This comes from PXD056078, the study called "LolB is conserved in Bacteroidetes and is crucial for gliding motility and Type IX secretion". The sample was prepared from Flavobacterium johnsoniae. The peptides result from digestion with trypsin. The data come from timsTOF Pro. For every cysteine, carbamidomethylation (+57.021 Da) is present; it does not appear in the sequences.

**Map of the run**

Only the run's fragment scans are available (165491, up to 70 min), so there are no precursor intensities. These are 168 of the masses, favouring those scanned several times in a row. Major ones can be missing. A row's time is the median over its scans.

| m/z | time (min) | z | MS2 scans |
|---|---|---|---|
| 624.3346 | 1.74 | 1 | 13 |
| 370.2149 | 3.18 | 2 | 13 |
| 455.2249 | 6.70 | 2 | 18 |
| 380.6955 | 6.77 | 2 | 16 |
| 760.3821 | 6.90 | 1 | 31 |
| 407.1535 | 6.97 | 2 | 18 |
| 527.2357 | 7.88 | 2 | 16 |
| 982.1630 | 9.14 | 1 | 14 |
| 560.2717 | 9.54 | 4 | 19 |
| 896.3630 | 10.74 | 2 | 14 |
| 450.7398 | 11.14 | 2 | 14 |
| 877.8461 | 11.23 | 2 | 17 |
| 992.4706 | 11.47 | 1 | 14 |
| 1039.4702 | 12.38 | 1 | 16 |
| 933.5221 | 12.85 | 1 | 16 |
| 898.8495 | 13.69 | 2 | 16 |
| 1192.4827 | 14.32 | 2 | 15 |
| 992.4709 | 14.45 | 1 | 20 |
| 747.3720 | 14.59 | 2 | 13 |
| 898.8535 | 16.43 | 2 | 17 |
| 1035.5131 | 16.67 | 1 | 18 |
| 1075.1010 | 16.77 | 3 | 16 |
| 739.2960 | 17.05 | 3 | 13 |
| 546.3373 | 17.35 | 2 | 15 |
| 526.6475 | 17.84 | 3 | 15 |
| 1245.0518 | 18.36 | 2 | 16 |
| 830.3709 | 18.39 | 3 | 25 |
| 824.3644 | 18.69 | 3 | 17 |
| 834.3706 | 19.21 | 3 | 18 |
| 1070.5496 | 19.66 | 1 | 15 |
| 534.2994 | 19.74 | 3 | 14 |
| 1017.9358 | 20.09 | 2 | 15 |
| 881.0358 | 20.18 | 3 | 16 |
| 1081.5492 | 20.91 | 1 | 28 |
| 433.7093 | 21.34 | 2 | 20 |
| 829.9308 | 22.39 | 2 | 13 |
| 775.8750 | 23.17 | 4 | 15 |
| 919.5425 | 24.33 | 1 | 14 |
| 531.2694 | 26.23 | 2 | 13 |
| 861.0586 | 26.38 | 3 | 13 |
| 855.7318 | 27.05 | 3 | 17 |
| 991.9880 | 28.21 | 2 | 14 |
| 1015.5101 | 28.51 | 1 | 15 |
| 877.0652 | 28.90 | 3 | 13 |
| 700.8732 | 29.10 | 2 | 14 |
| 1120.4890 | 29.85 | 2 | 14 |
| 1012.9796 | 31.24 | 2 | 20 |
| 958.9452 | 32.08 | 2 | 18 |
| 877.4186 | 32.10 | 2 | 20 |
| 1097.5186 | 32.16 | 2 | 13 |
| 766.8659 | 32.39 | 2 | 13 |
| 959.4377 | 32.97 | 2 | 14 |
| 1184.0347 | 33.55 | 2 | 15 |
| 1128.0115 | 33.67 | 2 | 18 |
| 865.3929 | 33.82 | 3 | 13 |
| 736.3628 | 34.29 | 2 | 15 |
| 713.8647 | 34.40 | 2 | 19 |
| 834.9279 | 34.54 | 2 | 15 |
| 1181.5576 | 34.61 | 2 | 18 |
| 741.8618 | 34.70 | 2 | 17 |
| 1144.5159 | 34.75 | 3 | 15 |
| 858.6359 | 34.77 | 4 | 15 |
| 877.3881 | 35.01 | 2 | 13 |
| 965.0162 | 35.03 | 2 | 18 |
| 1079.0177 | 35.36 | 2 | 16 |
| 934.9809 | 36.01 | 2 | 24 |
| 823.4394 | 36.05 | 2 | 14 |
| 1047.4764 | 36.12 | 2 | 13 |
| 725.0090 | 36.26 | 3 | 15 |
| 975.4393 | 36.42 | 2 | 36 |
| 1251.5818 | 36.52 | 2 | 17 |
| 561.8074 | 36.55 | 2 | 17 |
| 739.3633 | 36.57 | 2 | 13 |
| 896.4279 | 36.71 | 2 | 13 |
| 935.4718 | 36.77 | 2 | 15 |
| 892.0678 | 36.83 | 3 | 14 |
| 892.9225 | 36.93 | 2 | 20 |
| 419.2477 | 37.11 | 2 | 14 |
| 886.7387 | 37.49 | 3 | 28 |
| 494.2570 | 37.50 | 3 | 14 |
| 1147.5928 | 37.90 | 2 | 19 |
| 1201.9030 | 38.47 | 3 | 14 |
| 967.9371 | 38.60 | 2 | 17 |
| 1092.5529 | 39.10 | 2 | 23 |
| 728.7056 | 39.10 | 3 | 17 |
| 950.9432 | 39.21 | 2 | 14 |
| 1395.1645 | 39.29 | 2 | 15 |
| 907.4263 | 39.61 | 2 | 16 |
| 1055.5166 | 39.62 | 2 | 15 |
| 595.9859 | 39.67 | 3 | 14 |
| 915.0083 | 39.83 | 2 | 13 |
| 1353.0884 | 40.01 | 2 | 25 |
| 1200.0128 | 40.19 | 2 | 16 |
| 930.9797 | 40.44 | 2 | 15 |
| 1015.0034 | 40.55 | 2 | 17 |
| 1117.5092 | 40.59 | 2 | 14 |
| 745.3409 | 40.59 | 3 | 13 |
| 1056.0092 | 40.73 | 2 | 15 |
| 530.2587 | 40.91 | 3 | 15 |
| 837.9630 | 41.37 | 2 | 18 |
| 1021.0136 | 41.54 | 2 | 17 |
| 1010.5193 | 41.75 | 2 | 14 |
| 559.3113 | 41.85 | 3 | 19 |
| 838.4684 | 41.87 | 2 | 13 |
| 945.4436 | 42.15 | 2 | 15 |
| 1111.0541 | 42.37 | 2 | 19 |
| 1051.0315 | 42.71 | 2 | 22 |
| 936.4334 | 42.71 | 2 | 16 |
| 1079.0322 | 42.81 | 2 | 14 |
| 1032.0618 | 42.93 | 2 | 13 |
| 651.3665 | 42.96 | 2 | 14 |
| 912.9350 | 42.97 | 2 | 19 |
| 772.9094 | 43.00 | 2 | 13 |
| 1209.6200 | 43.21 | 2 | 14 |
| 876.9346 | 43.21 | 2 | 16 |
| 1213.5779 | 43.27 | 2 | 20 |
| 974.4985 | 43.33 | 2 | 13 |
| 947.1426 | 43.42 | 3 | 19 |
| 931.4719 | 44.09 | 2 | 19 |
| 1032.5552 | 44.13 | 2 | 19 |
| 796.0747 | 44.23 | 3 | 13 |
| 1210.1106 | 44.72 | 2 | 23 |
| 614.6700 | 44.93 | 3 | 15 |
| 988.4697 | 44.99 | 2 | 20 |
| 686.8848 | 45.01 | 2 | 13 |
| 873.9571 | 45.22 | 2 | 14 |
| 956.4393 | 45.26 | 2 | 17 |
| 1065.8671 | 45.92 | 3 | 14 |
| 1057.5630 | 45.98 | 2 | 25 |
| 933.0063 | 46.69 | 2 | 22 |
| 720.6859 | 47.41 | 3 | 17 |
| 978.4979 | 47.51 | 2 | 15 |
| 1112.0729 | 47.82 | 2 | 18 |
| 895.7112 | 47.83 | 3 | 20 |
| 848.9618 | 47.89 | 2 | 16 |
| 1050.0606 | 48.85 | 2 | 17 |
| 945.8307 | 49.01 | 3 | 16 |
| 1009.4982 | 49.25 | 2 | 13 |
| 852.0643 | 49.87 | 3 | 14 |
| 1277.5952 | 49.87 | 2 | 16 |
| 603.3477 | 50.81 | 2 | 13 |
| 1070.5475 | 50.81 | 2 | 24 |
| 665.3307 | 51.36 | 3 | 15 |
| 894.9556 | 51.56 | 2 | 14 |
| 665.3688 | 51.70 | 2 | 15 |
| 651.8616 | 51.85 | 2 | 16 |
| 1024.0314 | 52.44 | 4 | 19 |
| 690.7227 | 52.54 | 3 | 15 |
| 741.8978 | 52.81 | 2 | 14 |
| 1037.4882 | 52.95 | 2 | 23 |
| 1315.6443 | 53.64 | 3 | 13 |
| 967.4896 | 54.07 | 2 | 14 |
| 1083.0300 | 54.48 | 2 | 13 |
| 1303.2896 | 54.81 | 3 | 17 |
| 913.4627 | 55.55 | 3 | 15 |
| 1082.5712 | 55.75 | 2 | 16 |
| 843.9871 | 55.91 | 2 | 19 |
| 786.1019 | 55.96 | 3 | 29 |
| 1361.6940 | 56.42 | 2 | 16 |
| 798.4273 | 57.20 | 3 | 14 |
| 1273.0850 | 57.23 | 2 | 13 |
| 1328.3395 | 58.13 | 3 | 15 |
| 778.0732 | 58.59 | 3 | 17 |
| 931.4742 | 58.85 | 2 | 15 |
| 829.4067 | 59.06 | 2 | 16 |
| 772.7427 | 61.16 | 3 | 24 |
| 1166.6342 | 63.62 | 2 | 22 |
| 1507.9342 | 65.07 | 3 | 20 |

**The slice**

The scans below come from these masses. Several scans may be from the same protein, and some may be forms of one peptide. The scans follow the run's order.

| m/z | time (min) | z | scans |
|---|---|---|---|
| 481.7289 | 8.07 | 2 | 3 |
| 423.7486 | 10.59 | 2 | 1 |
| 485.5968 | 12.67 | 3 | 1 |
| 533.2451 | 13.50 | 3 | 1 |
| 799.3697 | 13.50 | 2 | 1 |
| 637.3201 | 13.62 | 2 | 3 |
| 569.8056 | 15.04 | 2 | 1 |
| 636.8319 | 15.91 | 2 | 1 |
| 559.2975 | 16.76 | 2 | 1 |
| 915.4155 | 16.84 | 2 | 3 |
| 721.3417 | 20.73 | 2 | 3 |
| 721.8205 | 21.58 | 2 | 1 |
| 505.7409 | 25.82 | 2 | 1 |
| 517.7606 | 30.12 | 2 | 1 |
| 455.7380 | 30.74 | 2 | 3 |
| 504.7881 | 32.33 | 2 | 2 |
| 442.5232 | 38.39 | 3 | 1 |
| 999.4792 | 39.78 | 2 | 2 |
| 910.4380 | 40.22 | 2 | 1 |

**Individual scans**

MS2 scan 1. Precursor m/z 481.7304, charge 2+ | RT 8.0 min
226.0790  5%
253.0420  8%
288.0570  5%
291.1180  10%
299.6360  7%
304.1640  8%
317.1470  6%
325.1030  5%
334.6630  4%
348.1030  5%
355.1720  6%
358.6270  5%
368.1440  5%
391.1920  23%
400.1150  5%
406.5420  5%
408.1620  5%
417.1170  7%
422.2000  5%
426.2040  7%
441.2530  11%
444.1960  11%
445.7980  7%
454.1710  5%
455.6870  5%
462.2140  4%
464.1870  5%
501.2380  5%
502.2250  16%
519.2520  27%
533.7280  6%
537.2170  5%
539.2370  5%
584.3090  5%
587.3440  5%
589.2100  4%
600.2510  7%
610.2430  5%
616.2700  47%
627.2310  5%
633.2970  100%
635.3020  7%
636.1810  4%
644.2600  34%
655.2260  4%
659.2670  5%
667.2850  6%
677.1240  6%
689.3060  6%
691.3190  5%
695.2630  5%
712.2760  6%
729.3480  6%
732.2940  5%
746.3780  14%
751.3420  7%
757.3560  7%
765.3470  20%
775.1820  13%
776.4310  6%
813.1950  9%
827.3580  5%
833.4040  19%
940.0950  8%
Ranking: {"ESINQSER": "almost certain, 99%"}
Peak annotations: y2 304.16; y5²⁺ 317.15; y3 391.19; b4-H2O 426.20; y4-H2O 501.24; y4-NH3 502.23; y4 519.25; y5-NH3 616.27; y5 633.30; y6-NH3 729.35; y6 746.38; y7 833.40

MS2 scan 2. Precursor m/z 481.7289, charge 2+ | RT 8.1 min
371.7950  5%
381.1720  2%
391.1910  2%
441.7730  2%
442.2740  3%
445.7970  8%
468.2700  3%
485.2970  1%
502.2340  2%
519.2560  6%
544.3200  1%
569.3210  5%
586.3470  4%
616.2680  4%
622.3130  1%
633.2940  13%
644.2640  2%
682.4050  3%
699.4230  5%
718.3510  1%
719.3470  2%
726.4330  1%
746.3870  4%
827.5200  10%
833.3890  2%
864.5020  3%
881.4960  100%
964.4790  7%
The same precursor as scan 1 and at about the same time. Recurring here: scan 1's y3, y4, y5 and y6.
Ranking: {"ESINQSER": "almost certain, 99%"}
Peak annotations: y3 391.19; y4-NH3 502.23; y4 519.26; y5-NH3 616.27; y5 633.29; y6 746.39

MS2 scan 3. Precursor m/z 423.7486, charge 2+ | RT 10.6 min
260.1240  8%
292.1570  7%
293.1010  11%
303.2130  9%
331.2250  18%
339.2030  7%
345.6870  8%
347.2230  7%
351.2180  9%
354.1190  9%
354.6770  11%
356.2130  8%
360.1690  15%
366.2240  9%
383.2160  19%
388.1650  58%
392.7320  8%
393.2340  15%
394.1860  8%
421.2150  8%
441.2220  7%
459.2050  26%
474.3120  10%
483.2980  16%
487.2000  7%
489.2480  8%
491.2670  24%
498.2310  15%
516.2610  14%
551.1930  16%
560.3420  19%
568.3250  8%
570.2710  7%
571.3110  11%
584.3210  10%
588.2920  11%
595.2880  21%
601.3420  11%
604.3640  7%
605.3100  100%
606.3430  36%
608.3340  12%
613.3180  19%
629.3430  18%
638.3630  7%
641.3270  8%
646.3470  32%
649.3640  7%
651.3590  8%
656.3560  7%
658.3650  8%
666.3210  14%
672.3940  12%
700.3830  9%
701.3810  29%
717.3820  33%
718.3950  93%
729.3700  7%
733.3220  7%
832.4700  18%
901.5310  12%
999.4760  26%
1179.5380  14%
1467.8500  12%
Ranking: {"KLNCLAK": "highly likely, 95%"}
Peak annotations: b3-NH3 339.20; internal LNC 388.17; internal NCLA 459.21; y4 491.27; b4 516.26; y5 605.31; b5 629.34; b6 700.38; y6 718.40

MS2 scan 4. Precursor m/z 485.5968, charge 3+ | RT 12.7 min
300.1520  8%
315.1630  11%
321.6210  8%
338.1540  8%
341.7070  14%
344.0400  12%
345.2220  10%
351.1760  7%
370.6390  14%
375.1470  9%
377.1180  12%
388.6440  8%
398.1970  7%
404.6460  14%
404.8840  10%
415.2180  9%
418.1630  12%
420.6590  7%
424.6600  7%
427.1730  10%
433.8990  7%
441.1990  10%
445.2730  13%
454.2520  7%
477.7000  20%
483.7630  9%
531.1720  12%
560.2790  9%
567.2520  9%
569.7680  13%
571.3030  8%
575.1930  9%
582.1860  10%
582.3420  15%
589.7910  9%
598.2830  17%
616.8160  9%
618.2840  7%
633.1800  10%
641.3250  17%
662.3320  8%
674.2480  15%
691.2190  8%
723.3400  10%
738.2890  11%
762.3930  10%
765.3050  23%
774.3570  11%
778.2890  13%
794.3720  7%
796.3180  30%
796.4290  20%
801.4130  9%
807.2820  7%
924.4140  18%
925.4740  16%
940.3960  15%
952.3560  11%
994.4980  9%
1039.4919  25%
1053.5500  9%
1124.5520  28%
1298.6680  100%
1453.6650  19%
Ranking: {"GVSASKEDVHNAIK": "highly likely, 90%"}
Peak annotations: b4 315.16; internal VHN 351.18; y4 445.27; y5 582.34; b12²⁺ 598.28; b7-H2O 641.33; b8 774.36; y7 796.43; y8 925.47; y9 1053.55; b11 1124.55; y12 1298.67

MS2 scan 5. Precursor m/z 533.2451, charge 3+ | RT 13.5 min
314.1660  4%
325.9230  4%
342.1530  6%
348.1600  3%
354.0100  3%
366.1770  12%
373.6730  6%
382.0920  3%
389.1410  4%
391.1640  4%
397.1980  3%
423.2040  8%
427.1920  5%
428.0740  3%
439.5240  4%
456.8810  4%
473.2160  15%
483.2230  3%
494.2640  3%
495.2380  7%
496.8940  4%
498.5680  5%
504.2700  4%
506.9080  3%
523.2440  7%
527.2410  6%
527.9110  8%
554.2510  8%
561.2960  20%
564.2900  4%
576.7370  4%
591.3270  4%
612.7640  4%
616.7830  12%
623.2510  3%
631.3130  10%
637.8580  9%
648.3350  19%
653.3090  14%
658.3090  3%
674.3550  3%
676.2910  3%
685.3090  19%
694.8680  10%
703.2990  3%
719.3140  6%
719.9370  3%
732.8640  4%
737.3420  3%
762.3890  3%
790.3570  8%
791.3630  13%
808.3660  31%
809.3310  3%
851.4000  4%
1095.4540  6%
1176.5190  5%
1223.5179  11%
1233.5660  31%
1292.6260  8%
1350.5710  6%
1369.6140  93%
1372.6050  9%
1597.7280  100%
Ranking: {"DIHGMVHCSGGAQTK": "almost certain, 99%"}
Peak annotations: b3-H2O 348.16; b3 366.18; b4 423.20; y9²⁺ 473.22; y5 504.27; parent-H2O³⁺ 527.24; y6 561.30; y12²⁺ 616.78; y7-NH3 631.31; y7 648.34; b6 653.31; y13²⁺ 685.31; b7 790.36; y8 808.37; b13 1350.57; y13 1369.61; parent 1597.73

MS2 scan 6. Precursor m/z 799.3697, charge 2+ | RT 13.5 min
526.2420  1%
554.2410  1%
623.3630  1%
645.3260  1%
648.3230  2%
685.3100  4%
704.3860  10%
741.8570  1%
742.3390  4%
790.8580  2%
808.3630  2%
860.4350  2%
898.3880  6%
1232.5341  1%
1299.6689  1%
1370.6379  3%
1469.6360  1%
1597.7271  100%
Same neutral mass as scan 5, in a different charge state and at about the same time. Shared peaks include that scan's y7, y8 and y13²⁺.
Ranking: {"DIHGMVHCSGGAQTK": "highly likely, 90%"}
Peak annotations: a5 526.24; b5 554.24; y7 648.32; y13²⁺ 685.31; y14²⁺ 741.86; parent-NH3²⁺ 790.86; y8 808.36; y12 1232.53; parent 1597.73

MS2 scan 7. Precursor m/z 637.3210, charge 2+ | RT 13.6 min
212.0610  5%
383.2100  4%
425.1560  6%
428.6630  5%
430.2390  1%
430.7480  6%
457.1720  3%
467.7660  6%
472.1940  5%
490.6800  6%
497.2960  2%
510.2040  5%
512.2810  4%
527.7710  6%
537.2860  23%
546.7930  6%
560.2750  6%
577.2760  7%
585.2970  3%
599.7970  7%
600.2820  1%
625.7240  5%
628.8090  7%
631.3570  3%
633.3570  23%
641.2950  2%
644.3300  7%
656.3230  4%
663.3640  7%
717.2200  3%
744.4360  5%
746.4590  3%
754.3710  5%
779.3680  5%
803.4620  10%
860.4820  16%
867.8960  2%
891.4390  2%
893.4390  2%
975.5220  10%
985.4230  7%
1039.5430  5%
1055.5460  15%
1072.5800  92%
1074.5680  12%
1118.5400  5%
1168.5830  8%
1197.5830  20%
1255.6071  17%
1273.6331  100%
Ranking: {"SNPDGGIHLHAR": "almost certain, 99%"}
Peak annotations: y3 383.21; y8²⁺ 430.75; b6-H2O 510.20; y10-H2O²⁺ 527.77; internal PDGGIH 577.28; y11-NH3²⁺ 585.30; parent-NH3²⁺ 628.81; y5 633.36; b7 641.30; y7 803.46; y8 860.48; b9 891.44; y9 975.52; y10-NH3 1055.55; y10 1072.58; y11-H2O 1168.58

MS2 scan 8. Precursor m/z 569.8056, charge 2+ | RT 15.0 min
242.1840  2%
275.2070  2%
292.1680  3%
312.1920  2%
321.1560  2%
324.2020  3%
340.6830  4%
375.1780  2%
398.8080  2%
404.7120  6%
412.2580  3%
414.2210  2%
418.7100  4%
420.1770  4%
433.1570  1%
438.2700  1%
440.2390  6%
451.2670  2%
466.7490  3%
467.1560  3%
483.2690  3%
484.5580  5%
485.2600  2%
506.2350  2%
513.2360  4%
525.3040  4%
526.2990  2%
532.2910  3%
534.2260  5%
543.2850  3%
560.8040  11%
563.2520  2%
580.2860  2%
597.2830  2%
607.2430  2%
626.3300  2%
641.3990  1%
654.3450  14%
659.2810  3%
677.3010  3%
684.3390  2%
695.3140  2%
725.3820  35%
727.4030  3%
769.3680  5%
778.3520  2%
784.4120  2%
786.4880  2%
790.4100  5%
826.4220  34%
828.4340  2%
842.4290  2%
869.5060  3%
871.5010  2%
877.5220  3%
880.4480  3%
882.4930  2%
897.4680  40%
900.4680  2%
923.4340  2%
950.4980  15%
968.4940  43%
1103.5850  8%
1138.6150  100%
Ranking: not identified

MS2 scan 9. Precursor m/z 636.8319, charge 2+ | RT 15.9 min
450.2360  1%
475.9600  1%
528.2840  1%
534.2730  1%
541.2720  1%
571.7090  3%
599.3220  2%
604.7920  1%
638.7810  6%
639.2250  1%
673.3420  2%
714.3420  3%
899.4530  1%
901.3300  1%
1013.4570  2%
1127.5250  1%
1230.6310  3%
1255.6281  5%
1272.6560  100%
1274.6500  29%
Ranking: {"REDVVDNANIK": "highly likely, 90%"}
Peak annotations: b5 599.32; b6 714.34; b9 1013.46; parent 1272.66

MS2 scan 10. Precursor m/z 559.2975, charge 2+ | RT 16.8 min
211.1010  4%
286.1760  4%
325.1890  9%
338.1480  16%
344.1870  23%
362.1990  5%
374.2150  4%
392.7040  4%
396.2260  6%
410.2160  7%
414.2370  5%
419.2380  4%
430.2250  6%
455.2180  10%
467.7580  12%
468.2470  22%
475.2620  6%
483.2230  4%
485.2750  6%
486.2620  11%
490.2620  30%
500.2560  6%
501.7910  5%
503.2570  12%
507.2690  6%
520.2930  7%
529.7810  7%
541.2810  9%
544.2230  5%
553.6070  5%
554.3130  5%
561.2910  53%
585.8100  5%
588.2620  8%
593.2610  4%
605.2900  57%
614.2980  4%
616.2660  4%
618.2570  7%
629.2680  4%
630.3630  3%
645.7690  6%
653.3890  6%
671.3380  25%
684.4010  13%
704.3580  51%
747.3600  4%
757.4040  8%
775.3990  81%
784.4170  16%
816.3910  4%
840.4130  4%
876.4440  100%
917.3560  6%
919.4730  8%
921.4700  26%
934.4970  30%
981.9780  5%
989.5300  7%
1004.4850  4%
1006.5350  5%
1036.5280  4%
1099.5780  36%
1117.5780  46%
Ranking: {"GALTAVDQQSK": "almost certain, 99%"}
Peak annotations: internal ALT 286.18; b4-H2O 325.19; y3 362.20; b5-H2O 396.23; b5 414.24; y9-H2O²⁺ 486.26; y4 490.26; y5-NH3 588.26; y5 605.29; y6 704.36; y7 775.40; y8 876.44; y9 989.53

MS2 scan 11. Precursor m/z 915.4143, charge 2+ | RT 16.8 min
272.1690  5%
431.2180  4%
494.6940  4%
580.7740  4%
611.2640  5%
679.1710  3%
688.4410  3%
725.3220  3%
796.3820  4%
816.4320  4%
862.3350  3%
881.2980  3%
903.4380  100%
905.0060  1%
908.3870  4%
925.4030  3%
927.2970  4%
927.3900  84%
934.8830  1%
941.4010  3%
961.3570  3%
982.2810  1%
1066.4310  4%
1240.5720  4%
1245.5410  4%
Ranking: unknown

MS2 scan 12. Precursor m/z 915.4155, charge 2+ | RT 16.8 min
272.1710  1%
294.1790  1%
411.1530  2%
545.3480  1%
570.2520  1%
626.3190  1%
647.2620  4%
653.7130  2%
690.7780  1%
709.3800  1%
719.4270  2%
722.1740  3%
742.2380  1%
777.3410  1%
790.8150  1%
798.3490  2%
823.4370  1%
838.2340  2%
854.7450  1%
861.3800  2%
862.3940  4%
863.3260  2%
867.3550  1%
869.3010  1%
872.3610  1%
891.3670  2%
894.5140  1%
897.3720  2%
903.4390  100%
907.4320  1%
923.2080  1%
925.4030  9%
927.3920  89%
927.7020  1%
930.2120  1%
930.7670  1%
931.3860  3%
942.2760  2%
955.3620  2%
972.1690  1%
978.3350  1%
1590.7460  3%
Ranking: no peptide assigned

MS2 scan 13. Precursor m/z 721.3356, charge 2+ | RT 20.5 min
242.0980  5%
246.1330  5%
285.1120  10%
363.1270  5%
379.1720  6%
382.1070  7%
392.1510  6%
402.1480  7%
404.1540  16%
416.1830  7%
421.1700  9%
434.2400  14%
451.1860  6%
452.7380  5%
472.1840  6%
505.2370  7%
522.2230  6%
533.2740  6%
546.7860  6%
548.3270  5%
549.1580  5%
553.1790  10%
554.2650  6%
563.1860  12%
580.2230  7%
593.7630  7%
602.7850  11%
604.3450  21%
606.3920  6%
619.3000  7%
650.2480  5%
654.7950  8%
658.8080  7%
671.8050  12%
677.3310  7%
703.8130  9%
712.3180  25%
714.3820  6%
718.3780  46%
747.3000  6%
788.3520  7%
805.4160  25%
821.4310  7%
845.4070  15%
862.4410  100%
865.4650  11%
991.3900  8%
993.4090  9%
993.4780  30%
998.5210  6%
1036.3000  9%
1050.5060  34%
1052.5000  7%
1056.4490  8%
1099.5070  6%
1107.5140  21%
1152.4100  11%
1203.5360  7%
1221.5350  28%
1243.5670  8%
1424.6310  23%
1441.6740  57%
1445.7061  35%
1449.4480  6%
Ranking: {"GYNGGMGSNGLTSAR": "highly likely, 90%"}
Peak annotations: b4 392.15; y4 434.24; y12²⁺ 554.27; b6-NH3 563.19; b6 580.22; y6 604.35; parent-H2O²⁺ 712.32; y7 718.38; y8 805.42; y9-NH3 845.41; y9 862.44; b11-NH3 991.39; y10 993.48; y11 1050.51; y12 1107.51; y13-H2O 1203.54

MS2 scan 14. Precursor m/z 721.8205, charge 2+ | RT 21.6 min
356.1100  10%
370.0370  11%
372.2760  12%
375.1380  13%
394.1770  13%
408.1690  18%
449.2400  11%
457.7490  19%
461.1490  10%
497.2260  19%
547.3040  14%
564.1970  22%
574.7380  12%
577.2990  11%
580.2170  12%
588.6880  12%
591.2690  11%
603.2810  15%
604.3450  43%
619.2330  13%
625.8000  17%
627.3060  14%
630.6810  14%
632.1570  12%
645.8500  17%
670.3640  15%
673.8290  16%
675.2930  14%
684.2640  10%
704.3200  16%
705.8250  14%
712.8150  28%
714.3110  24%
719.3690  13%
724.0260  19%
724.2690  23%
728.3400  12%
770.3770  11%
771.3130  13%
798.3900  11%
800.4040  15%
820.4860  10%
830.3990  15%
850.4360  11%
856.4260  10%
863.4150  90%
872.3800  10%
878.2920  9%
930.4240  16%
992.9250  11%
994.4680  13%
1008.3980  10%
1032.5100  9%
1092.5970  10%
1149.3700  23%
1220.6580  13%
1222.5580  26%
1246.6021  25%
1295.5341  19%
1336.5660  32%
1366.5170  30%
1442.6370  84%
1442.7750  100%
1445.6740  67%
Relative to scan 13, this peptide measures about 0.97 Da heavier. The peaks in common include scan 13's b6 and y6. Moved by the same mass: scan 13's y9 to 863.42, y10 to 994.47.
Ranking: {"GYNGGMGSN[Deamidated]GLTSAR": "more likely than not, 75%"}
Peak annotations: b6 580.22; y6 604.35; b7-H2O 619.23; parent-H2O²⁺ 712.82; y7 719.37; b8 724.27; y9 863.42; y10 994.47; y13 1222.56; parent 1442.64

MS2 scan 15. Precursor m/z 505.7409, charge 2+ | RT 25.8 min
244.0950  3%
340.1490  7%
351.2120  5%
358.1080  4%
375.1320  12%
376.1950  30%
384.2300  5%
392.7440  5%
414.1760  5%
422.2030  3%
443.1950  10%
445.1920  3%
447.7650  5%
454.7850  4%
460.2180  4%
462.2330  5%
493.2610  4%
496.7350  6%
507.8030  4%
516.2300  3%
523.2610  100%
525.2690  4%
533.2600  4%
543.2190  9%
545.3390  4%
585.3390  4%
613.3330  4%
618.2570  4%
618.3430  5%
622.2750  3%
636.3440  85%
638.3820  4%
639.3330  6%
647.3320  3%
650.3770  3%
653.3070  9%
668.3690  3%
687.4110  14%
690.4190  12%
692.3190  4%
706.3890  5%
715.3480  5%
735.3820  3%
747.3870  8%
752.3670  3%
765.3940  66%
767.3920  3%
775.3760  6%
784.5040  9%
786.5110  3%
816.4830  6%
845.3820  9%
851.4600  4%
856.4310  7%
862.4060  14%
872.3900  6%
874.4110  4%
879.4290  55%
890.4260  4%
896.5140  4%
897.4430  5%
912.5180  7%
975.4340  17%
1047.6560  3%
Ranking: {"MNELFSNR": "almost certain, 99%"}
Peak annotations: b3-NH3 358.11; b3 375.13; y3 376.20; internal LFSN 462.23; parent-H2O²⁺ 496.74; y4 523.26; b5-NH3 618.26; y5 636.34; y6 765.39; y7-NH3 862.41; y7 879.43

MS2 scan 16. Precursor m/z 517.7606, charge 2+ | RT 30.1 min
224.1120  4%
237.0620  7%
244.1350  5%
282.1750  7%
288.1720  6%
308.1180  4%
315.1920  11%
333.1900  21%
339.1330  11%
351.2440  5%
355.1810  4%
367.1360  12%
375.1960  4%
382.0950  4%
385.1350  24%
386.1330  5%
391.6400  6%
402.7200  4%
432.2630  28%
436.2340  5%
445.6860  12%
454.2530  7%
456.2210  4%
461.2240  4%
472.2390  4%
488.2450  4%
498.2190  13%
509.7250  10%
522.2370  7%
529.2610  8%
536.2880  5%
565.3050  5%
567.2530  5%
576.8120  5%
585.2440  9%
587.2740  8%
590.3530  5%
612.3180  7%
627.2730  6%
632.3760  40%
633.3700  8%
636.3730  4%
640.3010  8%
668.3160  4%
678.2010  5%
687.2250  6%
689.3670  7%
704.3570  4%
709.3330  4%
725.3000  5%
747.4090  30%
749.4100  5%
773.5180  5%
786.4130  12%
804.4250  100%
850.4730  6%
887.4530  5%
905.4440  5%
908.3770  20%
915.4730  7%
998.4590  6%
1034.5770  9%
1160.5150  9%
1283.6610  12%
Ranking: {"ETGDLSVWK": "almost certain, 99%"}
Peak annotations: y2 333.19; b4-H2O 385.14; y7²⁺ 402.72; y3 432.26; b5-H2O 498.22; b6-H2O 585.24; y5 632.38; y6 747.41; y7-H2O 786.41; y7 804.43; y8-H2O 887.45

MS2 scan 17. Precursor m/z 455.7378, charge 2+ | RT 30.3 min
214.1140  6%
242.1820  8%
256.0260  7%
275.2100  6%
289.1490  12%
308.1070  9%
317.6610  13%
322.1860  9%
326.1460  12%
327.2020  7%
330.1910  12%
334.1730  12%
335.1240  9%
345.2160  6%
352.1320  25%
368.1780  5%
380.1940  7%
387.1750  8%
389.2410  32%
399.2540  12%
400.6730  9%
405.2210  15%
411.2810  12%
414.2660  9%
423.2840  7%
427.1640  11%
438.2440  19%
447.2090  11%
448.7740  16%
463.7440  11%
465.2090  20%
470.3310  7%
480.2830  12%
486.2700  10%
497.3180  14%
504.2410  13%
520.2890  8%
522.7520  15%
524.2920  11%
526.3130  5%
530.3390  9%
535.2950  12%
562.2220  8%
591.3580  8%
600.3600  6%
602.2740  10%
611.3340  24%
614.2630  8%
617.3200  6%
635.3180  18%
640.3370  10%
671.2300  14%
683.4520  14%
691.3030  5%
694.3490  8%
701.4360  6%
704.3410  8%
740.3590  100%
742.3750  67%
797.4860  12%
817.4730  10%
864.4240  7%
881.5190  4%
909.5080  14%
Ranking: {"GIGYMLKE": "about even, 60%"}
Peak annotations: y3 389.24; y4 520.29; b6-H2O 617.32; b6 635.32; y6 740.36

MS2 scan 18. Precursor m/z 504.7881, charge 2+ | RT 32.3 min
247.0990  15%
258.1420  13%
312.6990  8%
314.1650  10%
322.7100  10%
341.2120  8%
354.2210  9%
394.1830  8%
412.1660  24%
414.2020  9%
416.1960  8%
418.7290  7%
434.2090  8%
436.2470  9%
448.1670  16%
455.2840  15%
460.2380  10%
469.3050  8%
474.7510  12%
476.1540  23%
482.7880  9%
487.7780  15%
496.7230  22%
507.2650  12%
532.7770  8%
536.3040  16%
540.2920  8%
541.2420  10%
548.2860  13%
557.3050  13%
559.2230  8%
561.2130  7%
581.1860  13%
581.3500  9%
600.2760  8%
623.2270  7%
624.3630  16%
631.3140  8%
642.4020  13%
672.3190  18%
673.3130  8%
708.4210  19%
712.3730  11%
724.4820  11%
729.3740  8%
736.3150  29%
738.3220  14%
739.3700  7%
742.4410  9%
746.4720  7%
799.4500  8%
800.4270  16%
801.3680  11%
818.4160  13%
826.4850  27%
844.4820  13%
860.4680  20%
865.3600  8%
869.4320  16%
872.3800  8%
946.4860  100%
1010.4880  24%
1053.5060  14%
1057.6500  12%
Ranking: none found

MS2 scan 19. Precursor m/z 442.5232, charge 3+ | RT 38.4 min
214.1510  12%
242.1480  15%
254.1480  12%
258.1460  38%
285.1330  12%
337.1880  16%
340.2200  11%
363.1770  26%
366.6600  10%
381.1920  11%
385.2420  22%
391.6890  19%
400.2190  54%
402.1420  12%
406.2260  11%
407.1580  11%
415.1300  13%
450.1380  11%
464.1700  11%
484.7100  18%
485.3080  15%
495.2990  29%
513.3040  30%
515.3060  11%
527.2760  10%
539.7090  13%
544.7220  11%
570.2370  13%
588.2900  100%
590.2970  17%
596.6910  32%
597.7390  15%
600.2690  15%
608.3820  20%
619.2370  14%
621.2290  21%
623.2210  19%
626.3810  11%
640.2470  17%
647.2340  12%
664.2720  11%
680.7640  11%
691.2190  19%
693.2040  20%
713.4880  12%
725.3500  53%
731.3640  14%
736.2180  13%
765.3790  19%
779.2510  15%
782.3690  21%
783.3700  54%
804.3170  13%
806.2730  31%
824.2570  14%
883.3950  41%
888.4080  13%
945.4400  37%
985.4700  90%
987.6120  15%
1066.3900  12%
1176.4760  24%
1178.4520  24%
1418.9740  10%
Ranking: unassigned

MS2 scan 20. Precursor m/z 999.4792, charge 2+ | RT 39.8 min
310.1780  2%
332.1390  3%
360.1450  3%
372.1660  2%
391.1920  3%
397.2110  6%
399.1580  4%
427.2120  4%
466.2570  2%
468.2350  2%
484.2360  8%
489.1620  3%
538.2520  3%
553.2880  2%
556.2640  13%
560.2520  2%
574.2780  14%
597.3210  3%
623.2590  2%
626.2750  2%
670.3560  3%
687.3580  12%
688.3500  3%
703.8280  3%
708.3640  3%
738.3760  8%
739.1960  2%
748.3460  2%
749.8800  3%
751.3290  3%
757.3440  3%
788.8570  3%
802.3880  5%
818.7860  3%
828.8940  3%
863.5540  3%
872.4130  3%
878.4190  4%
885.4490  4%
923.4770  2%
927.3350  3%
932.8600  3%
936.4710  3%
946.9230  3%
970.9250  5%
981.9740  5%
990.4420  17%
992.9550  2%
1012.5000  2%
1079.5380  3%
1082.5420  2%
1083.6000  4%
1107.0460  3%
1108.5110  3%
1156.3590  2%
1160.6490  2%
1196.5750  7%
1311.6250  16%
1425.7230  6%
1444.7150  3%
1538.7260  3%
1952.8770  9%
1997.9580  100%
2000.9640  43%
Ranking: unidentified

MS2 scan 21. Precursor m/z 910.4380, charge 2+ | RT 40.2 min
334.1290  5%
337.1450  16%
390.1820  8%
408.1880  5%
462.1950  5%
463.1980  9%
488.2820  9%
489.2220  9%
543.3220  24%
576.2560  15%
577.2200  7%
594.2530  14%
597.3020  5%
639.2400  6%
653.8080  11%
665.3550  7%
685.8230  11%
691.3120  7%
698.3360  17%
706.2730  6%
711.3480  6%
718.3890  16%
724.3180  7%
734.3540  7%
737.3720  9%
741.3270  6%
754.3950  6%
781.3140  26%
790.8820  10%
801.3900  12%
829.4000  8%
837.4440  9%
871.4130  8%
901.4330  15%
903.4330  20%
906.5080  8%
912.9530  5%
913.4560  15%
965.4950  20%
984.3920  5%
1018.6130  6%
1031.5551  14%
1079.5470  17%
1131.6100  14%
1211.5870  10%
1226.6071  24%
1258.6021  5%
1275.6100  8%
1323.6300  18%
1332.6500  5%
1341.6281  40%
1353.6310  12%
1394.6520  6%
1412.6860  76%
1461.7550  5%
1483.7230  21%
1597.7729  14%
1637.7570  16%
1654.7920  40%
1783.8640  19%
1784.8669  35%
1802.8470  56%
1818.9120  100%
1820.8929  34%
Ranking: {"EALLHTATQNFDAANGF": "almost certain, 99%"}
Peak annotations: y3 337.15; y4 408.19; y5-NH3 462.20; y6-NH3 577.22; y6 594.25; b6 665.36; b13-NH3²⁺ 698.34; b7-H2O 718.39; y7 741.33; b15-NH3²⁺ 790.88; y15-H2O²⁺ 801.39; b8 837.44; parent-H2O²⁺ 901.43; b9 965.50; b10 1079.55; b11 1226.61; b12-H2O 1323.63; b12 1341.63; b13-H2O 1394.65; b13 1412.69; b14 1483.72; b15 1597.77; b16-NH3 1637.76; b16 1654.79

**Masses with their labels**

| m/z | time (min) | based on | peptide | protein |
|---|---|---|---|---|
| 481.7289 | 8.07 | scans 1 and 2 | ESINQSER | Lipoprotein (A5FBE8) |
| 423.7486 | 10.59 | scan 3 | KLNCLAK | Lipoprotein (A5FBE8) |
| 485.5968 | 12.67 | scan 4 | GVSASKEDVHNAIK | Phosphoribosylformylglycinamidine cyclo-ligase (A0A1M5NRL6) |
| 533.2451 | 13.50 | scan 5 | DIHGMVHCSGGAQTK | Phosphoribosylformylglycinamidine cyclo-ligase (A0A1M5NRL6) |
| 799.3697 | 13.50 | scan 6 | DIHGMVHCSGGAQTK | Phosphoribosylformylglycinamidine cyclo-ligase (A0A1M5NRL6) |
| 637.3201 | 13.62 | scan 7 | SNPDGGIHLHAR | Ribosomal large subunit pseudouridine synthase D (A0A1M5IU66) |
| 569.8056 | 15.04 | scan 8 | no label | - |
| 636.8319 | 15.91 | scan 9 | REDVVDNANIK | Phosphoribosylformylglycinamidine cyclo-ligase (A0A1M5NRL6) |
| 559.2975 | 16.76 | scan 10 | GALTAVDQQSK | Lipoprotein (A5FBE8) |
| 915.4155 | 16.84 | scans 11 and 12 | no label | - |
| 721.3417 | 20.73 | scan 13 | GYNGGMGSNGLTSAR | Phosphoribosylformylglycinamidine cyclo-ligase (A0A1M5NRL6) |
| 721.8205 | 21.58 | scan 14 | GYNGGMGSN[Deamidated]GLTSAR (uncertain) | Phosphoribosylformylglycinamidine cyclo-ligase (A0A1M5NRL6), if the peptide is right |
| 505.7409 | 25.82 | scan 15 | MNELFSNR | Ribosomal large subunit pseudouridine synthase D (A0A1M5IU66) |
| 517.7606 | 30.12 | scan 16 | ETGDLSVWK | Phosphoribosylformylglycinamidine cyclo-ligase (A0A1M5NRL6) |
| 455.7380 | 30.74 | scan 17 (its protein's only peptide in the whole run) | GIGYMLKE (uncertain) | DNA-binding response regulator, OmpR family, contains REC and winged-helix (WHTH) domain (A0A1M5QIB1), if the peptide is right (rests on one peptide) |
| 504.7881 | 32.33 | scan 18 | no label | - |
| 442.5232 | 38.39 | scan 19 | no label | - |
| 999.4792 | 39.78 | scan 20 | no label | - |
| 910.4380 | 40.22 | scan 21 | EALLHTATQNFDAANGF | Lipoprotein (A5FBE8) |

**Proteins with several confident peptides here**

- Scans 1, 2, 3, 10 and 21: 4 peptides of Lipoprotein (Fjoh_4478, A5FBE8). These scans cover residues 29-36, 52-58, 63-73 and 157-173 of its 173 residues.
- Scans 4, 5, 6, 9, 13 and 16: 5 peptides of Phosphoribosylformylglycinamidine cyclo-ligase (SAMN05444388_105101, A0A1M5NRL6). These scans cover residues 13-26, 73-81, 172-182, 201-215 and 284-298 of its 392 residues. Scan 14 may belong here too.
- Scans 7 and 15: 2 peptides of Ribosomal large subunit pseudouridine synthase D (SAMN05444388_102243, A0A1M5IU66). These scans cover residues 86-93 and 190-201 of its 229 residues.